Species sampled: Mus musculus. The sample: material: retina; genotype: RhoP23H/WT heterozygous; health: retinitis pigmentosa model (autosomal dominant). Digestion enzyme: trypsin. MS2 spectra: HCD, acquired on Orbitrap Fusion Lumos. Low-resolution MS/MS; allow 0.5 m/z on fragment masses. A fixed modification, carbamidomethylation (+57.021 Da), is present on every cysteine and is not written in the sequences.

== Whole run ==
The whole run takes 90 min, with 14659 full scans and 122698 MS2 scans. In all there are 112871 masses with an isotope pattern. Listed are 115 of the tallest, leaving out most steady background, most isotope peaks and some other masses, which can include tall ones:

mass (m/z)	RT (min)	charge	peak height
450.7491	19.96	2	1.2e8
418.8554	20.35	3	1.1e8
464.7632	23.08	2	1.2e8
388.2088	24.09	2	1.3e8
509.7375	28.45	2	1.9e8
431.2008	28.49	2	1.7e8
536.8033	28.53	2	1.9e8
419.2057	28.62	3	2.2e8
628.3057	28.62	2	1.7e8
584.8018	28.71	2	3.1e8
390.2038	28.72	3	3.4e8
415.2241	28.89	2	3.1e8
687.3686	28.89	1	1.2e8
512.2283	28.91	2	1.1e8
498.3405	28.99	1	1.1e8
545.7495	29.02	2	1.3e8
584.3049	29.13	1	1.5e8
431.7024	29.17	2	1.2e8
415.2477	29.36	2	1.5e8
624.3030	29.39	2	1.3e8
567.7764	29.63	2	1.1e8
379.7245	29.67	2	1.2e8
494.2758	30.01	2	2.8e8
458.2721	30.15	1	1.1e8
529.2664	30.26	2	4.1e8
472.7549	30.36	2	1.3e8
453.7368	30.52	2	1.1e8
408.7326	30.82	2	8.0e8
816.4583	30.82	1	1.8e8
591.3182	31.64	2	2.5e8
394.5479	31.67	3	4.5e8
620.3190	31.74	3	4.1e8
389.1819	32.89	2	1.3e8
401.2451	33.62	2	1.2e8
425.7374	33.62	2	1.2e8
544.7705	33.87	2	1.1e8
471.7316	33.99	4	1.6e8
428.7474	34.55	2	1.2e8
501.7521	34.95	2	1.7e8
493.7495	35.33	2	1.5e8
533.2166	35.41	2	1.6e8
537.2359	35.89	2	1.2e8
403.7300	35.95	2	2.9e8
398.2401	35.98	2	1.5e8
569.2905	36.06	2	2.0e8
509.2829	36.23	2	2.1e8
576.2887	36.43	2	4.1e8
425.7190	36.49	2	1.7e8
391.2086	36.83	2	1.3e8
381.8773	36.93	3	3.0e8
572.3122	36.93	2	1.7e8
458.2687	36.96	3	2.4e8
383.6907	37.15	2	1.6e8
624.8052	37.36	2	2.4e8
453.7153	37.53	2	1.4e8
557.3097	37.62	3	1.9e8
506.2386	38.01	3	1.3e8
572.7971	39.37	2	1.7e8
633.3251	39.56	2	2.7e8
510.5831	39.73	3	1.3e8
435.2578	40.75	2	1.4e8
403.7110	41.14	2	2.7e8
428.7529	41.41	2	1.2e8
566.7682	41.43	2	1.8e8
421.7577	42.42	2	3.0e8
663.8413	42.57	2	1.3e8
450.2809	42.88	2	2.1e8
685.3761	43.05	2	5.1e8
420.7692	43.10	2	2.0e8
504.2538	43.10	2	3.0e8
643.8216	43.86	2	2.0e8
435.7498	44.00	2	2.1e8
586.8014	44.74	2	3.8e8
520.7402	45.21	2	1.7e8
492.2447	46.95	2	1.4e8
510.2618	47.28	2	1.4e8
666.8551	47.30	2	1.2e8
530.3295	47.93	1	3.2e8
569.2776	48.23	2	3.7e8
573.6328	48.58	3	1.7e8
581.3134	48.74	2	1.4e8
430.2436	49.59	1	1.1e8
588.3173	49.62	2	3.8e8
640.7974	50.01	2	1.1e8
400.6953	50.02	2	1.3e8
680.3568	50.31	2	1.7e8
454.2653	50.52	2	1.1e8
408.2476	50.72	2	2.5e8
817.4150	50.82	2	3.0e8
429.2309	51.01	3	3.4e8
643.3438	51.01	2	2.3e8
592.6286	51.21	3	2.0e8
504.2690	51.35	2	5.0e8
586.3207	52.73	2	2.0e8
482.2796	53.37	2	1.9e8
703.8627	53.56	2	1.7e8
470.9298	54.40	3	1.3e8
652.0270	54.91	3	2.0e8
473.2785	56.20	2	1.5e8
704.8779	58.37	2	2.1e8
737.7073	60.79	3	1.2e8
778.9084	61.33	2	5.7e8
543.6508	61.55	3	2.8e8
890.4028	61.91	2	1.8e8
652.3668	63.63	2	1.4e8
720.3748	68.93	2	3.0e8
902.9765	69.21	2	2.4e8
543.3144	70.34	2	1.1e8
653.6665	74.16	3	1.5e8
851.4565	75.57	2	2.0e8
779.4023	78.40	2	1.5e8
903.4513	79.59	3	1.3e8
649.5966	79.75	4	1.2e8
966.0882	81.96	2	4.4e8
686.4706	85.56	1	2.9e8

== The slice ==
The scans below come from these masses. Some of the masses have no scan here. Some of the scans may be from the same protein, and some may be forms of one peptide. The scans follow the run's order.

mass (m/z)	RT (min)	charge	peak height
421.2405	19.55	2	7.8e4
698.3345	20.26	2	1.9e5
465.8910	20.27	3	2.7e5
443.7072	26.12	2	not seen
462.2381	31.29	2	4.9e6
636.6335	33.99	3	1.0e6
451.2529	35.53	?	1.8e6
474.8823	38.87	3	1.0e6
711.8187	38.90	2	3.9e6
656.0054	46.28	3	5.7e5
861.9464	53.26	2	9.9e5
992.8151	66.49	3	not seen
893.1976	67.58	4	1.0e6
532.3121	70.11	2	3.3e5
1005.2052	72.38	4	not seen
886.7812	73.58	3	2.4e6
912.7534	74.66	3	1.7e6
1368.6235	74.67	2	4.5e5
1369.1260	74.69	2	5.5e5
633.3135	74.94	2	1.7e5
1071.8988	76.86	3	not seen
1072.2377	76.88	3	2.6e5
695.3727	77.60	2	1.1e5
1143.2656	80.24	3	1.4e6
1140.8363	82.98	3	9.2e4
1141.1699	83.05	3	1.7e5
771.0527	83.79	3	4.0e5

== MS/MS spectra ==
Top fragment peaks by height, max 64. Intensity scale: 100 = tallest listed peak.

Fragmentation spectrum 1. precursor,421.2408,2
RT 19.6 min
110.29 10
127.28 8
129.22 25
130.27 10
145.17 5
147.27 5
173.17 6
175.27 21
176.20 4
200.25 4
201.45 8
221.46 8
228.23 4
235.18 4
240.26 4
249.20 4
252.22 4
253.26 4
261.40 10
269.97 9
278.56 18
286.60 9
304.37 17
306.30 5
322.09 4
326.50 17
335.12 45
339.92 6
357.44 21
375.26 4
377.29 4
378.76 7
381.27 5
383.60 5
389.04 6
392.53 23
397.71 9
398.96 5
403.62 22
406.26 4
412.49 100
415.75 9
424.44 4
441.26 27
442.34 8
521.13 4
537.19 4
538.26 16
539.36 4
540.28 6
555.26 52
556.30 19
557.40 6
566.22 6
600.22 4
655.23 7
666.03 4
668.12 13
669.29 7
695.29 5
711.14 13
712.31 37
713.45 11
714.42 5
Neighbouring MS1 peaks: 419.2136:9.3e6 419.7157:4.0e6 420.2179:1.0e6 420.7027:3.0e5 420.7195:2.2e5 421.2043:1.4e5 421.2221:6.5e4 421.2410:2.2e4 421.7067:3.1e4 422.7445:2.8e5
Explained peaks:
parent-H2O(2+)	412.49
y1-H2O	129.22
y3	392.53
y6(2+)	357.44
y2	261.40
immonium H	110.29
y1	147.27
Proposed sequence: KLHAMNK (95%)
From: Kinesin-like protein KIF21A (Kif21a, Q9QXL2)

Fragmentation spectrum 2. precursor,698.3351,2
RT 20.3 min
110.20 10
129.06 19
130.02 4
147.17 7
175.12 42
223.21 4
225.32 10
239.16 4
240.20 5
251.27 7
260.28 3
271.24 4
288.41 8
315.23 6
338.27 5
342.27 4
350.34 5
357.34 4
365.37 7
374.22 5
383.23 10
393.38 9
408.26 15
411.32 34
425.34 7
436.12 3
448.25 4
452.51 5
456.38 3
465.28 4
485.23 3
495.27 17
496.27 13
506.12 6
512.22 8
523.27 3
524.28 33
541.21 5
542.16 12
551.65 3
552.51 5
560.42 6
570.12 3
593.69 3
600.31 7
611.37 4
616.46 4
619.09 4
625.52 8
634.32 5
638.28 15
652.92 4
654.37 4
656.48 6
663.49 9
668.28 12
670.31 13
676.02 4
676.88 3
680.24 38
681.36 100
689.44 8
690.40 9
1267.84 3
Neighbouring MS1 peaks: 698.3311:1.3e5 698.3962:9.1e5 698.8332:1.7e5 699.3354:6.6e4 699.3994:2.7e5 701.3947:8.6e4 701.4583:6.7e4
Explained peaks:
y1-H2O	129.06
b5-H2O	542.16
parent-H2O(2+)	689.44
y1	147.17
b5	560.42
y3	374.22
b2-NH3	240.20
y11(2+)	634.32
y3-NH3	357.34
b2-H2O	239.16
b4-NH3	456.38
y2	260.28
y4-NH3	485.23
Proposed sequence: KQESSCSSQNIK (90%)
From: DCC-interacting protein 13-beta (Appl2, Q8K3G9)

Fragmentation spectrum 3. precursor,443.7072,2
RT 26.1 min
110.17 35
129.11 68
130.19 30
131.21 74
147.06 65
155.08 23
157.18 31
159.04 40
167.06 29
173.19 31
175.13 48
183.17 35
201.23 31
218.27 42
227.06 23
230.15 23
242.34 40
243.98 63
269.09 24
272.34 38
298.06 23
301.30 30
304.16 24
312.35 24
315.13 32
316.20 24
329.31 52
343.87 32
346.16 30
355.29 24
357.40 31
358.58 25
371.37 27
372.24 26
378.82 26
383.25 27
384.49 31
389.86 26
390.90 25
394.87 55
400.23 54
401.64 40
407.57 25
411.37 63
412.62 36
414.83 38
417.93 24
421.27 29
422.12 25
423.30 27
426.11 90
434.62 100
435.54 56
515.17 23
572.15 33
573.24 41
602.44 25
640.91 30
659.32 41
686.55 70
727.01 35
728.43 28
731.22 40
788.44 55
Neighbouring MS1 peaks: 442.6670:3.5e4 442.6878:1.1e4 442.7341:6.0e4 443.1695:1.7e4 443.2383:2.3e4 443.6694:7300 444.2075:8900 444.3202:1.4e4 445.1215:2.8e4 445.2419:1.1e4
Explained peaks:
parent-H2O(2+)	434.62
y8	686.55
y4	400.23
y3	329.31
y1	175.13
y2	272.34
b2-H2O	183.17
y6	572.15
b4	315.13
y8(2+)	343.87
y1-H2O	157.18
a2	173.19
b2	201.23
y4-NH3	383.25
y3-NH3	312.35
y5	515.17
a3	230.15
Proposed sequence: EAGGGDAGPR (99%)
From: Heat shock 70 kDa protein 12A (Hspa12a, Q8K0U4)

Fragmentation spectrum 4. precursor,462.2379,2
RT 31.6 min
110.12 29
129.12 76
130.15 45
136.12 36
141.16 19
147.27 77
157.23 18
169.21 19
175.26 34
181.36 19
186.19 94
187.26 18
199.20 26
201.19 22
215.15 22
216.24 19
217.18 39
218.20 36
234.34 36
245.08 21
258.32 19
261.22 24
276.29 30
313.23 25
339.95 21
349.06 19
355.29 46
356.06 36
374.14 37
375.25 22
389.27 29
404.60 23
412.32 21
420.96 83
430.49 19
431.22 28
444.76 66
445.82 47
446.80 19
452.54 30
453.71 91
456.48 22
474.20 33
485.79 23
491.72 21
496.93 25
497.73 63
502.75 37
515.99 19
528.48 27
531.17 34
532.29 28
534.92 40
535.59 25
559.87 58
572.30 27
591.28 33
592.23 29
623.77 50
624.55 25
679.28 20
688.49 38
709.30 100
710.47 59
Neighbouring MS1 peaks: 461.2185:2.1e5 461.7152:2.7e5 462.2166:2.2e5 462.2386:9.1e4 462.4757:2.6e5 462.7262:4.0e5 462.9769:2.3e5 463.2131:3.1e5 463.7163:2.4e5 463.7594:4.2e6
Explained peaks: none
Proposed sequence: unknown

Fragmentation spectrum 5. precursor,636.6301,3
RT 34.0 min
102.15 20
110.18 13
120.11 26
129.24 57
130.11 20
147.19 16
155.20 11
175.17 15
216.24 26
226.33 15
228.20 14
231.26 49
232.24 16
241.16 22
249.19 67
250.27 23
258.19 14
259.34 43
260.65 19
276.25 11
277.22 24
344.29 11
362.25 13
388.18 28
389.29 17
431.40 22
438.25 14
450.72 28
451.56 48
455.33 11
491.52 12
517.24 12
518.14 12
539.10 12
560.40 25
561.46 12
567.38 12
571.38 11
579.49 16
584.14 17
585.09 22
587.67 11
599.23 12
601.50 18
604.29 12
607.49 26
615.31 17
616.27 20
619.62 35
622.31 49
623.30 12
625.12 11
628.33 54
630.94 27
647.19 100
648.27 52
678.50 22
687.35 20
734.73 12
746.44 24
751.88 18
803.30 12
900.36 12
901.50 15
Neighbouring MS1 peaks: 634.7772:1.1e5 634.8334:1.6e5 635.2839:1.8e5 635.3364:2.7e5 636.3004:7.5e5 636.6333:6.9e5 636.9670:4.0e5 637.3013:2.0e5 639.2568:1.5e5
Explained peaks:
a2	249.19
immonium F	120.11
y3(2+)	216.24
y4	560.40
b2	277.22
y6	746.44
y3	431.40
y12(2+)	687.35
a1	102.15
y13(2+)	751.88
y10(2+)	579.49
y1	175.17
b4-H2O	517.24
y4 13C	561.46
Proposed sequence: EFEEESKQ(deam)PGVSEQQR (60%); else EFEEESKQPGVSEQQR selected as M+1 (35%)
The extra dalton could be deamidation or an isotope peak.
From: Metastasis-associated protein MTA2 (Mta2, Q9R190)

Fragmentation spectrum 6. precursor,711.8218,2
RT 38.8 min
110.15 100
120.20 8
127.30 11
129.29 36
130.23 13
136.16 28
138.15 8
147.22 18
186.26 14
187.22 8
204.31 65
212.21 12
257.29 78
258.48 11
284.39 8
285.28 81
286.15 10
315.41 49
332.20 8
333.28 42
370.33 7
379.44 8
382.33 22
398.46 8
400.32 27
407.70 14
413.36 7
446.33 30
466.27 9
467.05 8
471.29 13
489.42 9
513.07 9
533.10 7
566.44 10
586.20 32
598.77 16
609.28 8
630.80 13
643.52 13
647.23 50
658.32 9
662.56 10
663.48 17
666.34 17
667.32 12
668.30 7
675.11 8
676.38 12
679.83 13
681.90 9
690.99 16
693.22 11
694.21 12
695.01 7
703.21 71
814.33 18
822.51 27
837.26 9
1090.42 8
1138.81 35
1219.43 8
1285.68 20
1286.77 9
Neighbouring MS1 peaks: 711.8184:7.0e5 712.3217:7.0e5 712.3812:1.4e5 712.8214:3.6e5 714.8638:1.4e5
Explained peaks:
b2	285.28
a2	257.29
parent-H2O(2+)	703.21
y2	204.31
y3	333.28
y1-H2O	129.29
y11	1138.81
b5	586.20
y4	446.33
immonium Y	136.16
b3	400.32
b3-H2O	382.33
y12	1285.68
b8	814.33
y1	147.22
y6	666.34
y2-H2O	186.26
b4	471.29
y12(2+) or b6	643.52
y8	837.26
y12 13C	1286.77
b9(2+)	489.42
b10	1090.42
b7(2+)	379.44
y5	609.28
b11	1219.43
immonium F	120.20
b7-H2O(2+)	370.33
Proposed sequence: HFDADGNGYIEGK (99%)
From: Calretinin (Calb2, Q08331)

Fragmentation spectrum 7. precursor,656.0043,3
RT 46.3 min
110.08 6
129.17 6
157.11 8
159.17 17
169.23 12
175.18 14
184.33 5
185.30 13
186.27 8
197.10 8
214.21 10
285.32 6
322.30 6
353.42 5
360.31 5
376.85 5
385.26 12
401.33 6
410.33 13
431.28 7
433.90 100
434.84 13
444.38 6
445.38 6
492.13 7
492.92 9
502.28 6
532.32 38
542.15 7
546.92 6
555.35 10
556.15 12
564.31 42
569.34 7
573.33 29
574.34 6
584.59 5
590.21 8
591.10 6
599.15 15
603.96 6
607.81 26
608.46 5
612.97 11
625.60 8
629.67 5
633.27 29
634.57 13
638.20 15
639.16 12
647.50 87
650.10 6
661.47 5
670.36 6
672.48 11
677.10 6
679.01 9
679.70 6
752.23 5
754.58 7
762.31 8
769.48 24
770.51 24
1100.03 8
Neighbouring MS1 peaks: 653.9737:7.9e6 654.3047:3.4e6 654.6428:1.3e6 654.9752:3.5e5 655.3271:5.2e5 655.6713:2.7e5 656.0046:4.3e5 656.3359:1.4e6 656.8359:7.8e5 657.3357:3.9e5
Explained peaks:
y9(2+)	433.90
b12(2+)	647.50
y6	573.33
y8	769.48
b11(2+) or y12(2+)	599.15
y1	175.18
y7	672.48
b2	214.21
y6-H2O	555.35
y1-H2O	157.11
b2-NH3	197.10
y4	431.28
y15(2+)	754.58
y2-H2O	285.32
y5	502.28
y6 13C	574.34
Proposed sequence: VNPFRPGDSEPPVAAGAQR selected as M+1 (85%)
From: Zyxin (Zyx, Q62523)

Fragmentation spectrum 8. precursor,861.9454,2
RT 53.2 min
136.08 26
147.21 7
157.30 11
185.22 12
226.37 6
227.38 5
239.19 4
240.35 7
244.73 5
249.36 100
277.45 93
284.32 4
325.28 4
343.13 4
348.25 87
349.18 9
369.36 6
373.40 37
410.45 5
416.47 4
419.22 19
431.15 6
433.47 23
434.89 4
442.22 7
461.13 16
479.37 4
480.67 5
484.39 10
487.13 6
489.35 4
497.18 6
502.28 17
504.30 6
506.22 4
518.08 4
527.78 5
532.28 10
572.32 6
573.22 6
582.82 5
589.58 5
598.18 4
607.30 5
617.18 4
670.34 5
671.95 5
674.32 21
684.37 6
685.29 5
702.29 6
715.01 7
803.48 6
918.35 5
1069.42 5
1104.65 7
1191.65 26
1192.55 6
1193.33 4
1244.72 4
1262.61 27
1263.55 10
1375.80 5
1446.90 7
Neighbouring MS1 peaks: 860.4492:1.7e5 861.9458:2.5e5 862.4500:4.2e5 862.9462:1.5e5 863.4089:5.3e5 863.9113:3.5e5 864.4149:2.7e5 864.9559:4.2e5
Explained peaks:
a2	249.36
b2	277.45
b3	348.25
y3	373.40
y12	1262.61
y11	1191.65
a4	433.47
y6	674.32
y4	502.28
b4	461.13
y12 13C	1263.55
y4-H2O	484.39
b5	532.28
y1	147.21
y14	1446.90
y10	1104.65
y5	573.22
a5	504.30
y11 13C	1192.55
y13	1375.80
y12-H2O	1244.72
Proposed sequence: YIAIASTTVETAEPEK (99%)
From: Rab GDP dissociation inhibitor alpha (Gdi1, P50396)

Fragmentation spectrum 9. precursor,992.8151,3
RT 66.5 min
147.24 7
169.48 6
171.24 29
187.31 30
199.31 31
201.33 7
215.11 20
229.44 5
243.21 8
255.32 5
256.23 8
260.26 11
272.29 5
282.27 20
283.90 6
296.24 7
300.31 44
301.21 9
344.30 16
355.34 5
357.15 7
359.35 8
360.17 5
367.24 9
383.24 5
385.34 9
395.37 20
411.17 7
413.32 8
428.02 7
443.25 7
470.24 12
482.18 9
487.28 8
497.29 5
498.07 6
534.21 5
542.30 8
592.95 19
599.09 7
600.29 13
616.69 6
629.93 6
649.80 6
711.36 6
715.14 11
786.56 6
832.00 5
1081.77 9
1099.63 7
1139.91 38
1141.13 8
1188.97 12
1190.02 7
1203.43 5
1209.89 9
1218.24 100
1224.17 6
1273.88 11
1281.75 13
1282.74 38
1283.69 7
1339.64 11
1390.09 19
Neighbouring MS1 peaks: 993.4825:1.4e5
Explained peaks:
y22(2+)	1218.24
b3	300.31
y23(2+)	1282.74
y20(2+)	1139.91
b2	199.31
a2	171.24
b3-H2O	282.27
b4-H2O	395.37
y25(2+)	1390.09
y5	600.29
y4-NH3	470.24
b22(2+)	1188.97
y23-H2O(2+)	1273.88
y2	260.26
a4	385.34
b4	413.32
y3	359.35
b5	542.30
y4	487.28
y2-NH3	243.21
y10-H2O	1099.63
y1	147.24
a3	272.29
Proposed sequence: VVTIEGVDSNMCCGTHVSN(deam)LSDLQVIK (35%); else VVTIEGVDSN(deam)MCCGTHVSNLSDLQVIK (25%); else VVTIEGVDSNMCCGTHVSNLSDLQVIK selected as M+1 (20%)
From: Alanyl-tRNA editing protein Aarsd1 (Aarsd1, Q3THG9), if the peptide is right

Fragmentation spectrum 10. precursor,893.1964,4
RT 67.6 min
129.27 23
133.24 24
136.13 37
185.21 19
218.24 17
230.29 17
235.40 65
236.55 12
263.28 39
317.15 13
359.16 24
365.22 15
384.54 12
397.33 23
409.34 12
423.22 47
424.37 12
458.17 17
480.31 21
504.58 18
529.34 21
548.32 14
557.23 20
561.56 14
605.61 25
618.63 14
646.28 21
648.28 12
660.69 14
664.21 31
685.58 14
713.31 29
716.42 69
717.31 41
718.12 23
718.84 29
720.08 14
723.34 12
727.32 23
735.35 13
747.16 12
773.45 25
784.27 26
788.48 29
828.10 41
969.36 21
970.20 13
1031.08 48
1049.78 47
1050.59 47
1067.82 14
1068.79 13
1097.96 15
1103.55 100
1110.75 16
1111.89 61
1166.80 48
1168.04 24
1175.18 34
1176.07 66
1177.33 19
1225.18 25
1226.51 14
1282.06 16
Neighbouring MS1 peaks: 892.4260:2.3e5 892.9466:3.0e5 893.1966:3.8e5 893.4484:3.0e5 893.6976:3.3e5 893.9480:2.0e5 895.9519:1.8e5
Explained peaks:
y6	716.42
a2	235.40
b3	423.22
y29(3+)	1049.78
y6 13C	717.31
b2	263.28
immonium Y	136.13
y21(2+)	1175.18
b6	664.21
y10(2+)	605.61
y26(3+)	969.36
b6-H2O	646.28
b4	480.31
y3(2+)	218.24
y4	548.32
y19(2+)	1067.82
b3 13C	424.37
Proposed sequence: VYCGPSPSCLVQSSSLSNAHIDYTTKPAIIFR selected as M+1 (60%); else VYCGPSPSCLVQSSSLSN(deam)AHIDYTTKPAIIFR (5%)
From: Host cell factor 1 (Hcfc1, Q61191), if the peptide is right

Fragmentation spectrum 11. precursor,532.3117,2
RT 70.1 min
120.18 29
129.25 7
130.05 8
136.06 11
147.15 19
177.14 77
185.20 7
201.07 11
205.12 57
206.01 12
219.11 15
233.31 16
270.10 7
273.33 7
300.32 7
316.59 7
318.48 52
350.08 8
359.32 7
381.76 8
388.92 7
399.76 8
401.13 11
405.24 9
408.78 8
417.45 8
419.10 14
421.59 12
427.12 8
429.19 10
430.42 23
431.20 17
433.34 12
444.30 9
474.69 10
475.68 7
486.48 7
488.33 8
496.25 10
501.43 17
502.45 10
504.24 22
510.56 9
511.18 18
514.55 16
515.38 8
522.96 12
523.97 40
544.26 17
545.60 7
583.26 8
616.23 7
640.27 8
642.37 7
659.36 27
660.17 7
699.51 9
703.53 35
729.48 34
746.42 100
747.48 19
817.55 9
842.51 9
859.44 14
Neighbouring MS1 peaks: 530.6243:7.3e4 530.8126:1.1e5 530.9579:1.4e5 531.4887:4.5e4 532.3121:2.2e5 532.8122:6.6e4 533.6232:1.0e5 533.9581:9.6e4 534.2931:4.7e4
Explained peaks:
y6	746.42
a2	177.14
b2	205.12
y2 or b3	318.48
immonium F	120.18
y5	659.36
y7(2+)	430.42
y6 13C	747.48
y1	147.15
y4	544.26
y7	859.44
b4	405.24
y7-NH3	842.51
y1-NH3	130.05
y5 13C	660.17
y5-NH3	642.37
Proposed sequence: GFLSDLLK(carb)K (90%)
From: Calretinin (Calb2, Q08331)

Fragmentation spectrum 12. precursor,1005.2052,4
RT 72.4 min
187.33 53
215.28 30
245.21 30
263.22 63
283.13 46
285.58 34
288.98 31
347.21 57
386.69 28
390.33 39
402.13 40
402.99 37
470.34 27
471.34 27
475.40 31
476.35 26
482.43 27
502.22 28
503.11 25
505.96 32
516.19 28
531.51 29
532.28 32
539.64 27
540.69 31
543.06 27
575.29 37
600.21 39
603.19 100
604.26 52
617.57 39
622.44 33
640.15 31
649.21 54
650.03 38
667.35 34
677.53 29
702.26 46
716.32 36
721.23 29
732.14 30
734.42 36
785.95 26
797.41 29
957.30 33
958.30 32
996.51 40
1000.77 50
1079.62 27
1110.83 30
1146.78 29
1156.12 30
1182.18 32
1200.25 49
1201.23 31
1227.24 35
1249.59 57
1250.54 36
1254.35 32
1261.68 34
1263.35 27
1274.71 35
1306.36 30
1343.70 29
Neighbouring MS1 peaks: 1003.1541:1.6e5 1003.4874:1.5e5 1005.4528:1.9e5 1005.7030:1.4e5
Explained peaks:
y5	603.19
y3	347.21
y5 13C	604.26
parent-H2O(4+)	1000.77
b14(2+)	734.42
y6	716.32
b7	640.15
y4	475.40
b20(2+)	1110.83
b21(2+)	1146.78
b8-H2O	721.23
b11	1079.62
y9(2+)	539.64
Proposed sequence: HSTGVASVLNLCEVLLHDCDACATDAECDSIQQATR selected as M+1 (90%)
From: Nesprin-1 (Syne1, Q6ZWR6)

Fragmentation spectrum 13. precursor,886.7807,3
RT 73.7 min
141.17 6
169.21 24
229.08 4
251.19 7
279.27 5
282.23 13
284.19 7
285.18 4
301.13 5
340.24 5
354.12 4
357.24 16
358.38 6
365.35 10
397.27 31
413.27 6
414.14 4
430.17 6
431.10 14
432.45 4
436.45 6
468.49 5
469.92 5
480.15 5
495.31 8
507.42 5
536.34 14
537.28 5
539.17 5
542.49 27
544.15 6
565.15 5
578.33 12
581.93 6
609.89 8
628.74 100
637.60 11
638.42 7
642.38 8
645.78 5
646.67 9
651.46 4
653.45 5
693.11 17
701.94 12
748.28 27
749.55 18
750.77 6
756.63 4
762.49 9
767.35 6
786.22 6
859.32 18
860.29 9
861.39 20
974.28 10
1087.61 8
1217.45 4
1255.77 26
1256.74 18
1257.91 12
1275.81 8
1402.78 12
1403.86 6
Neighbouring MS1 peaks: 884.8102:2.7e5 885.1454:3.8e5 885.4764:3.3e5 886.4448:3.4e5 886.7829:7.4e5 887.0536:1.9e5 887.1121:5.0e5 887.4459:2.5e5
Explained peaks:
y13(2+)	628.74
b6	748.28
y13	1255.77
b7	861.39
y13 13C	1256.74
y9	859.32
b4	536.34
b7(2+)	431.10
b13(2+)	701.94
y6	578.33
b13	1402.78
y3	365.35
y9 13C	860.29
y8	762.49
y11	1087.61
a2	251.19
b13 13C	1403.86
y4	436.45
b15(2+)	786.22
y5	507.42
b4 13C	537.28
b2	279.27
b11	1217.45
Proposed sequence: DYTRPDLPSGDGQPALDPAIAAAFAK selected as M+1 (85%)
From: Polypyrimidine tract-binding protein 2 (Ptbp2, Q91Z31)

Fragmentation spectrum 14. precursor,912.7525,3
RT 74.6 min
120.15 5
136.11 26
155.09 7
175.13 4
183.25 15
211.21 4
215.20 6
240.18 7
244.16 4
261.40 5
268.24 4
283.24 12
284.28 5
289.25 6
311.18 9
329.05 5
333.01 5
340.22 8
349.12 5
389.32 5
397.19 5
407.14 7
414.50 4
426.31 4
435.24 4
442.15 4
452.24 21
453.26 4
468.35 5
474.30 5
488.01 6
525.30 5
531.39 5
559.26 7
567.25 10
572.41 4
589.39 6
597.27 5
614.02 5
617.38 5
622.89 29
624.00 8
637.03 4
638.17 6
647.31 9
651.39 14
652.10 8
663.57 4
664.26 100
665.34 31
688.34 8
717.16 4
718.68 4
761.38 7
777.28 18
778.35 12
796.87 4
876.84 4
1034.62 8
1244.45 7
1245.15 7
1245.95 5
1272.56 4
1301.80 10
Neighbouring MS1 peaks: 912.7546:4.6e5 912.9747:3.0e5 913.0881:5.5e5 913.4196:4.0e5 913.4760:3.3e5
Explained peaks:
y5	664.26
y5 13C	665.34
y10(2+)	622.89
immonium Y	136.11
y3	452.24
y6	777.28
y11(2+)	651.39
a2	283.24
y4	567.25
y11	1301.80
b2	311.18
y5-NH3	647.31
y8	1034.62
y13(2+)	761.38
b4	589.39
y2	289.25
immonium F	120.15
y6(2+)	389.32
b3	474.30
b11	1272.56
b5	717.16
y14(2+)	796.87
y3-NH3	435.24
y1	175.13
Proposed sequence: YFYDQCPAVAGYGPIEQLPDYNR (99%)
From: Cytochrome b-c1 complex subunit 1, mitochondrial (Uqcrc1, Q9CZ13)

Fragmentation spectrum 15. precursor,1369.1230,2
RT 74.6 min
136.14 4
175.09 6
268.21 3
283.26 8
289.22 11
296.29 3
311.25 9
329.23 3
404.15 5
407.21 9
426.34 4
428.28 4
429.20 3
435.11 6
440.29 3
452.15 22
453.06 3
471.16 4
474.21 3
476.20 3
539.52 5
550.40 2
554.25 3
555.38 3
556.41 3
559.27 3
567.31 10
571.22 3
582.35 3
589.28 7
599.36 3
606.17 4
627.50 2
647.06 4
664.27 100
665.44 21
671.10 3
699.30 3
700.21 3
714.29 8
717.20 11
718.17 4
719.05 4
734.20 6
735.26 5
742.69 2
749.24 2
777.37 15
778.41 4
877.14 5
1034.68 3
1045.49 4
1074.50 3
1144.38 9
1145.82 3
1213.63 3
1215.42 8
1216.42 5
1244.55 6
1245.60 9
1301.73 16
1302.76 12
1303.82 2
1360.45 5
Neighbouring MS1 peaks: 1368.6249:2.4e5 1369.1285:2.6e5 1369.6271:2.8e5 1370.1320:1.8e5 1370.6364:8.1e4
Explained peaks:
y5	664.27
y3	452.15
y5 13C	665.44
y11	1301.73
y6	777.37
y11 13C	1302.76
y2	289.22
b5	717.20
y4	567.31
b2	311.25
b9	1144.38
a2	283.26
b10	1215.42
b4	589.28
y10	1244.55
y1	175.09
y3-NH3	435.11
b10 13C	1216.42
b6	877.14
b5 13C	718.17
y6 13C	778.41
b8	1045.49
y3 13C	453.06
b5-H2O	699.30
b3	474.21
y21(2+)	1213.63
y19(2+)	1074.50
b4-H2O	571.22
Proposed sequence: YFYDQCPAVAGYGPIEQLPDYNR selected as M+1 (90%)
From: Cytochrome b-c1 complex subunit 1, mitochondrial (Uqcrc1, Q9CZ13)

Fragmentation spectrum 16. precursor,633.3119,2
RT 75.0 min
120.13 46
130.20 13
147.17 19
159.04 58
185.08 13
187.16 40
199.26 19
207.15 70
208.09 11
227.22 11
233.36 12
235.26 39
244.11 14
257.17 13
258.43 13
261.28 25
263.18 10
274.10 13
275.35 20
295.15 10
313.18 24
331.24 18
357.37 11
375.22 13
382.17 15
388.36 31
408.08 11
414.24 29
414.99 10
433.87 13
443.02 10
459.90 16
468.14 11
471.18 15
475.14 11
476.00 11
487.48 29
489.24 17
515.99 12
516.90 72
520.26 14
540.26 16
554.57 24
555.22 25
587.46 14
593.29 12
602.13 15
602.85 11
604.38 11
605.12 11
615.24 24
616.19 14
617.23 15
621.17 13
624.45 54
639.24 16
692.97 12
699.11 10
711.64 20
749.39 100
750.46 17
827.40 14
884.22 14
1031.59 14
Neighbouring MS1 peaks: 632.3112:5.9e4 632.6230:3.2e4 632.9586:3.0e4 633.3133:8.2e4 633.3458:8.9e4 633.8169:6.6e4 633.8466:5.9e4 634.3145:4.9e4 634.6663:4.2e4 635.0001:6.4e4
Explained peaks:
y6	749.39
parent-H2O(2+)	624.45
immonium F	120.13
b2	187.16
y3	388.36
y4	487.48
b4-H2O	313.18
y2	275.35
y1	147.17
b4	331.24
y6 13C	750.46
y2-H2O or b3-NH3	257.17
b3	274.10
y1-NH3	130.20
Proposed sequence: DASGWFDVLQK (99%)
From: Huntingtin (Htt, P42859)

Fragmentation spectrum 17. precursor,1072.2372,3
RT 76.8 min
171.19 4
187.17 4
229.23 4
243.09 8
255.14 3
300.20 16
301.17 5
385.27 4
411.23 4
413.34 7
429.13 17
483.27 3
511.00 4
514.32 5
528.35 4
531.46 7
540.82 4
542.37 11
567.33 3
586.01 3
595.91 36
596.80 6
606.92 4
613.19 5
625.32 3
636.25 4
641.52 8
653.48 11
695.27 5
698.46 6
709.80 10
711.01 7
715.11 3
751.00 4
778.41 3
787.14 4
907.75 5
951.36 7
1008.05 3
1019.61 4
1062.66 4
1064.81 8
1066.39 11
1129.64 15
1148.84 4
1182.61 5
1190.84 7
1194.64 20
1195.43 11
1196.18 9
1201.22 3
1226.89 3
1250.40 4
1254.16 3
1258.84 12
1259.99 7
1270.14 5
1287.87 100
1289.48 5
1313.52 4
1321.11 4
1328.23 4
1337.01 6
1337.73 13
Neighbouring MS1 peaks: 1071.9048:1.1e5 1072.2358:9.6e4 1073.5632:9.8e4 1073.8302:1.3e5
Explained peaks:
y23(2+)	1287.87
y10(2+)	595.91
b3	300.20
y20(2+)	1129.64
b5	542.37
parent-H2O(3+)	1066.39
y11(2+)	653.48
b6	641.52
b4	413.34
y9(2+)	531.46
y10	1190.84
b7	698.46
a5	514.32
b2	171.19
y18(2+)	1008.05
Proposed sequence: IGELEVGQMENISPGQ(deam)IIDEPIRPVNIPR (55%); else IGELEVGQMEN(deam)ISPGQIIDEPIRPVNIPR (15%); else IGELEVGQMENISPGQIIDEPIRPVNIPR selected as M+1 (5%); else IGELEVGQ(deam)MENISPGQIIDEPIRPVNIPR (5%)
From: Unconventional myosin-Va (Myo5a, Q99104)

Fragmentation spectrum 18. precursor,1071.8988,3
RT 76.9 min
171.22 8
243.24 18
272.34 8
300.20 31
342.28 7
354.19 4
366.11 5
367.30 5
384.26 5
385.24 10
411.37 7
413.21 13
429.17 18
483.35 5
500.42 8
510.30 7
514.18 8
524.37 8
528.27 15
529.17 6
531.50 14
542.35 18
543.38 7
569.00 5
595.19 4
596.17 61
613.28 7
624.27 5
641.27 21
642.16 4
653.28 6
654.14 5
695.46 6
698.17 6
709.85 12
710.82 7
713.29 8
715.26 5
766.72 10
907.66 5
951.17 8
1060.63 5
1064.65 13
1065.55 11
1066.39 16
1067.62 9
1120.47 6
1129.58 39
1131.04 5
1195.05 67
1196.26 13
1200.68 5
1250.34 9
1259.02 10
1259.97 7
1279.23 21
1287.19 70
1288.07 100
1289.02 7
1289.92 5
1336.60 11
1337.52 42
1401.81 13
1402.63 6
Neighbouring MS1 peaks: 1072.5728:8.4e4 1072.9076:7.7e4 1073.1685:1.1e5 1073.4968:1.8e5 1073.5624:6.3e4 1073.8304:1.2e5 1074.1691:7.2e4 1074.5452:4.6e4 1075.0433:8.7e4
Explained peaks:
y23(2+)	1287.19
y21(2+)	1195.05
y10(2+)	596.17
y20(2+)	1129.58
b3	300.20
b6	641.27
b5	542.35
y9(2+)	531.50
b4	413.21
y19(2+)	1064.65
y12(2+)	709.85
y24(2+)	1336.60
y13(2+)	766.72
y3	385.24
y22(2+)	1259.02
b2	171.22
y2 or a3	272.34
a5	514.18
y17(2+)	951.17
b5-H2O	524.37
b5 13C	543.38
b7	698.17
y6	695.46
y11(2+)	653.28
y3-H2O	367.30
b11	1200.68
y16(2+)	907.66
b6 13C	642.16
Proposed sequence: IGELEVGQMENISPGQIIDEPIRPVNIPR (99%)
From: Unconventional myosin-Va (Myo5a, Q99104)

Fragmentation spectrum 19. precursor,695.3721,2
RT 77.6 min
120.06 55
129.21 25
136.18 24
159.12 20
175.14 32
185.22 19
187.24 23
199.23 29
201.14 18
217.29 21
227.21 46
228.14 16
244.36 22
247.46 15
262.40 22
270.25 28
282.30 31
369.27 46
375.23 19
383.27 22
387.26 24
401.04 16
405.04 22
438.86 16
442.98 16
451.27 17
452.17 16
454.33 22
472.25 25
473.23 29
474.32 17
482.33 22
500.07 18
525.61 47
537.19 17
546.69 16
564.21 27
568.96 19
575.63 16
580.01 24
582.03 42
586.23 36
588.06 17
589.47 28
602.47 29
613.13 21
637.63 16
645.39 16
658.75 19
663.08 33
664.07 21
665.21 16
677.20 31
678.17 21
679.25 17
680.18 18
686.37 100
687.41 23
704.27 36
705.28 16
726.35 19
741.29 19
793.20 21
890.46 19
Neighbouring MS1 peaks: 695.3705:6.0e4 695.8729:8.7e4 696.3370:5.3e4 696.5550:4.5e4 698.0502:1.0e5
Explained peaks:
b4-H2O	369.27
y6	704.27
y1	175.14
b3-H2O	282.30
y10(2+)	602.47
y5	589.47
a5	472.25
b4	387.26
b2	187.24
b5-H2O	482.33
y7	890.46
y3	375.23
y6 13C	705.28
Proposed sequence: VSLSIWDDVLSR (99%)
From: Nesprin-1 (Syne1, Q6ZWR6)

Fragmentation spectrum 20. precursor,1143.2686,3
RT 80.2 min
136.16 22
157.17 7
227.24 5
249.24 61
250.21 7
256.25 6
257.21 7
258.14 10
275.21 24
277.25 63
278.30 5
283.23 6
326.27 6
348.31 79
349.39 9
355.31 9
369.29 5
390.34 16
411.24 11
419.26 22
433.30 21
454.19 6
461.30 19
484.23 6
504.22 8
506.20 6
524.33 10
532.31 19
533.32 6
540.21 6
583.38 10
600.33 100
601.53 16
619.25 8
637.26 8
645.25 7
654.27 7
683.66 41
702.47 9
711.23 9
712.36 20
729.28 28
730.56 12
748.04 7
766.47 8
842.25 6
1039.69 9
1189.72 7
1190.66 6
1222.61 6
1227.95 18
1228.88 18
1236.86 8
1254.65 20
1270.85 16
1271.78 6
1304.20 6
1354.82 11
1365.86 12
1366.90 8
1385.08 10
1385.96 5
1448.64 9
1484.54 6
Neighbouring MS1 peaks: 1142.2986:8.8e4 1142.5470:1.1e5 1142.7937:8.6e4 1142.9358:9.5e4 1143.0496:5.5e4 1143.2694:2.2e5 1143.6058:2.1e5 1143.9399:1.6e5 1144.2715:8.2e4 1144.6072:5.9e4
Explained peaks:
y5	600.33
b3	348.31
b2	277.25
a2	249.24
y12(2+)	683.66
y6	729.28
y2	275.21
immonium Y	136.16
a4	433.30
y6-NH3	712.36
b4	461.30
b5	532.31
b23-H2O(2+)	1227.95
y3	390.34
y5 13C	601.53
y12	1365.86
b8(2+)	411.24
y5-NH3	583.38
y2-NH3	258.14
y26(2+)	1448.64
b7-H2O	702.47
b6	619.25
y12 13C	1366.90
b23(2+)	1236.86
y13(2+)	748.04
y2-H2O	257.21
y21(2+)	1189.72
b5 13C	533.32
Proposed sequence: YIAIASTTVETAEPEKEVEPALELLEPIDQK selected as M+1 (55%)
From: Rab GDP dissociation inhibitor alpha (Gdi1, P50396), if the peptide is right

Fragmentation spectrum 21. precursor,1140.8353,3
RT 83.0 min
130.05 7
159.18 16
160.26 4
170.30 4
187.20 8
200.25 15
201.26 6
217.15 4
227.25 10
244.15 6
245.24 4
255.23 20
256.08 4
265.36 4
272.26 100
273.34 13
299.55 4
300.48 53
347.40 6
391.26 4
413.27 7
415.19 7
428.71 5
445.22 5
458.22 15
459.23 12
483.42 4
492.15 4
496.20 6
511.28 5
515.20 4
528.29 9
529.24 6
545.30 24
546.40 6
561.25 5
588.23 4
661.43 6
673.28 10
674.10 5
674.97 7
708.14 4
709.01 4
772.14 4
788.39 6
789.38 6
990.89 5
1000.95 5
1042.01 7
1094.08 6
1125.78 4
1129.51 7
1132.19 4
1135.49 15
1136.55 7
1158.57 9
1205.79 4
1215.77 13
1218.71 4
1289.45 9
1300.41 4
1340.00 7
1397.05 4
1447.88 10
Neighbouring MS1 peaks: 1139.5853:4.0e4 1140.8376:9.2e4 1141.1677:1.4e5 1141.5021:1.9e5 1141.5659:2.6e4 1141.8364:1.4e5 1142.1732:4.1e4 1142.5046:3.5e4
Explained peaks:
a2	272.26
y5	545.30
immonium W	159.18
y4	458.22
y6	673.28
b4	528.29
b3	413.27
y5 13C	546.40
y7	788.39
y2-H2O	244.15
y6 13C	674.10
y11	1218.71
Proposed sequence: WILDTDTFNEWMNEEDYEVSDDKSPVSR (90%)
From: SWI/SNF complex subunit SMARCC2 (Smarcc2, Q6PDG5)

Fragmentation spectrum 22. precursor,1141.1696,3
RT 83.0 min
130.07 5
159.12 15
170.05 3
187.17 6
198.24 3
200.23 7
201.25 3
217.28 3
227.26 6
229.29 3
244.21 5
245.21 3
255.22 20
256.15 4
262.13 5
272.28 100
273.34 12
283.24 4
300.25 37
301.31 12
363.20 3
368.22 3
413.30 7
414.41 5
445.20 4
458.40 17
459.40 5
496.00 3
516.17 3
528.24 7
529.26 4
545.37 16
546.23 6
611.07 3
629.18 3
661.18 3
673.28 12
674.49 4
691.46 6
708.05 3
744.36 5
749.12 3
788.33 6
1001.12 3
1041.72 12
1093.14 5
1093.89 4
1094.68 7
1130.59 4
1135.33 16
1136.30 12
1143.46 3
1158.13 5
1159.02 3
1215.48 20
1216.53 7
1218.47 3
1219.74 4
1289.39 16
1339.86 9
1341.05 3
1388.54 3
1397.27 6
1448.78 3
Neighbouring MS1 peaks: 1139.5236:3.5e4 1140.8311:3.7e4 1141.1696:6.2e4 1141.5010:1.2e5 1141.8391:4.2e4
Explained peaks:
a2	272.28
b2	300.25
y20(2+)	1215.48
y4	458.40
parent-H2O(3+)	1135.33
y21(2+)	1289.39
y5	545.37
immonium W	159.12
y6	673.28
y26(3+)	1041.72
y22(2+)	1339.86
b3	413.30
y5 13C	546.23
y12(2+)	691.46
y23(2+)	1397.27
y7	788.33
b6	744.36
y2	262.13
y2-H2O	244.21
y4 13C	459.40
y17(2+)	1001.12
y9(2+)	496.00
y13(2+)	749.12
b5	629.18
Proposed sequence: WILDTDTFNEWMN(deam)EEDYEVSDDKSPVSR (45%); else WILDTDTFN(deam)EWMNEEDYEVSDDKSPVSR (30%)
The doubt is over which residue is modified.
From: SWI/SNF complex subunit SMARCC2 (Smarcc2, Q6PDG5), if the peptide is right

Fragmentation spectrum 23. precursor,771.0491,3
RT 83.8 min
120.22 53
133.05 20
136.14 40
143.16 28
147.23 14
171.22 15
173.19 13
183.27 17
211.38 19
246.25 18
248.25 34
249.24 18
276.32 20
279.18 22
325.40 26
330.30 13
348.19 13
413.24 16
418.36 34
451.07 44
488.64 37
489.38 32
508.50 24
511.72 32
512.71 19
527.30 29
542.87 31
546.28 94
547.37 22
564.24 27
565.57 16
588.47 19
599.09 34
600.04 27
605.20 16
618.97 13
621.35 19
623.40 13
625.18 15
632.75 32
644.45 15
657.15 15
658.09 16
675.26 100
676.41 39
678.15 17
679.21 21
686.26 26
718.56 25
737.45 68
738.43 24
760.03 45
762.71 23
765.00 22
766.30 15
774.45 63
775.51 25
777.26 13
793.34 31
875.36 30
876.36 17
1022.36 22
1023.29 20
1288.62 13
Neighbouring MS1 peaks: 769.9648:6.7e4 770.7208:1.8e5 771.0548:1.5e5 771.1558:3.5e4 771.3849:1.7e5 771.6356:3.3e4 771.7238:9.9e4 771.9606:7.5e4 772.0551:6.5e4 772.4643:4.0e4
Explained peaks:
y7	675.26
y6	546.28
b7	737.45
y8	774.45
immonium F	120.22
b13-H2O(2+)	760.03
immonium Y	136.14
y7 13C	676.41
y4	418.36
y2	248.25
y5	489.38
y10(2+)	511.72
b5	527.30
y8 13C	775.51
b12(2+)	718.56
b7 13C	738.43
y6 13C	547.37
parent-H2O(3+)	765.00
b10(2+)	588.47
y1	147.23
b11	1288.62
Proposed sequence: NPLSDPLYDCIFTVEGAGLTK selected as M+1 (85%)
From: Protein-glutamine gamma-glutamyltransferase 2 (Tgm2, P21981)

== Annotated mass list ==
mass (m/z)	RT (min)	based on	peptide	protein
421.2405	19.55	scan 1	KLHAMNK	Kif21a
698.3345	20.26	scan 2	KQESSCSSQNIK	Appl2
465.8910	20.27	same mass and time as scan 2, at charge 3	KQESSCSSQNIK	Appl2
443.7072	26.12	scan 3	EAGGGDAGPR	Hspa12a
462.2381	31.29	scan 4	unknown	-
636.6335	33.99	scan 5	EFEEESKQ(deam)PGVSEQQR (uncertain)	Mta2
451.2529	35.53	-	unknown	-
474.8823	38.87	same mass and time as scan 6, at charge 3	HFDADGNGYIEGK	Calb2
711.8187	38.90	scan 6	HFDADGNGYIEGK	Calb2
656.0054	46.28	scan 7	VNPFRPGDSEPPVAAGAQR selected as M+1	Zyx
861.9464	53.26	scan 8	YIAIASTTVETAEPEK	Gdi1
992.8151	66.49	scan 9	VVTIEGVDSNMCCGTHVSN(deam)LSDLQVIK (only a guess)	Aarsd1, if the peptide is right
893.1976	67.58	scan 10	VYCGPSPSCLVQSSSLSNAHIDYTTKPAIIFR selected as M+1 (uncertain)	Hcfc1, if the peptide is right
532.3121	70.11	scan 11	GFLSDLLK(carb)K	Calb2
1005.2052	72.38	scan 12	HSTGVASVLNLCEVLLHDCDACATDAECDSIQQATR selected as M+1	Syne1
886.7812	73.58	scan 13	DYTRPDLPSGDGQPALDPAIAAAFAK selected as M+1	Ptbp2
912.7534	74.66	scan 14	YFYDQCPAVAGYGPIEQLPDYNR	Uqcrc1
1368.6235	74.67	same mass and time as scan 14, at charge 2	YFYDQCPAVAGYGPIEQLPDYNR	Uqcrc1
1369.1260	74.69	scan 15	YFYDQCPAVAGYGPIEQLPDYNR selected as M+1	Uqcrc1
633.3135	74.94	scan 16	DASGWFDVLQK	Htt
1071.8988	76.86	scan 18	IGELEVGQMENISPGQIIDEPIRPVNIPR	Myo5a
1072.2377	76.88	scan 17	IGELEVGQMENISPGQ(deam)IIDEPIRPVNIPR (modification uncertain)	Myo5a
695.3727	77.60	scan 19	VSLSIWDDVLSR	Syne1
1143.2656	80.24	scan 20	YIAIASTTVETAEPEKEVEPALELLEPIDQK selected as M+1 (uncertain)	Gdi1, if the peptide is right
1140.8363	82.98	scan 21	WILDTDTFNEWMNEEDYEVSDDKSPVSR	Smarcc2
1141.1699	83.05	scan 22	WILDTDTFNEWMN(deam)EEDYEVSDDKSPVSR (only a guess)	Smarcc2, if the peptide is right
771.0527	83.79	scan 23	NPLSDPLYDCIFTVEGAGLTK selected as M+1	Tgm2

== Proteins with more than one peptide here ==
- Scans 6 and 11: 2 peptides of Calretinin (Calb2, Q08331). These scans cover residues 27-39 and 134-142 of its 271 residues.
- Scans 12 and 19: 2 peptides of Nesprin-1 (Syne1, Q6ZWR6). These scans cover residues 2192-2203 and 7942-7977 of its 8799 residues.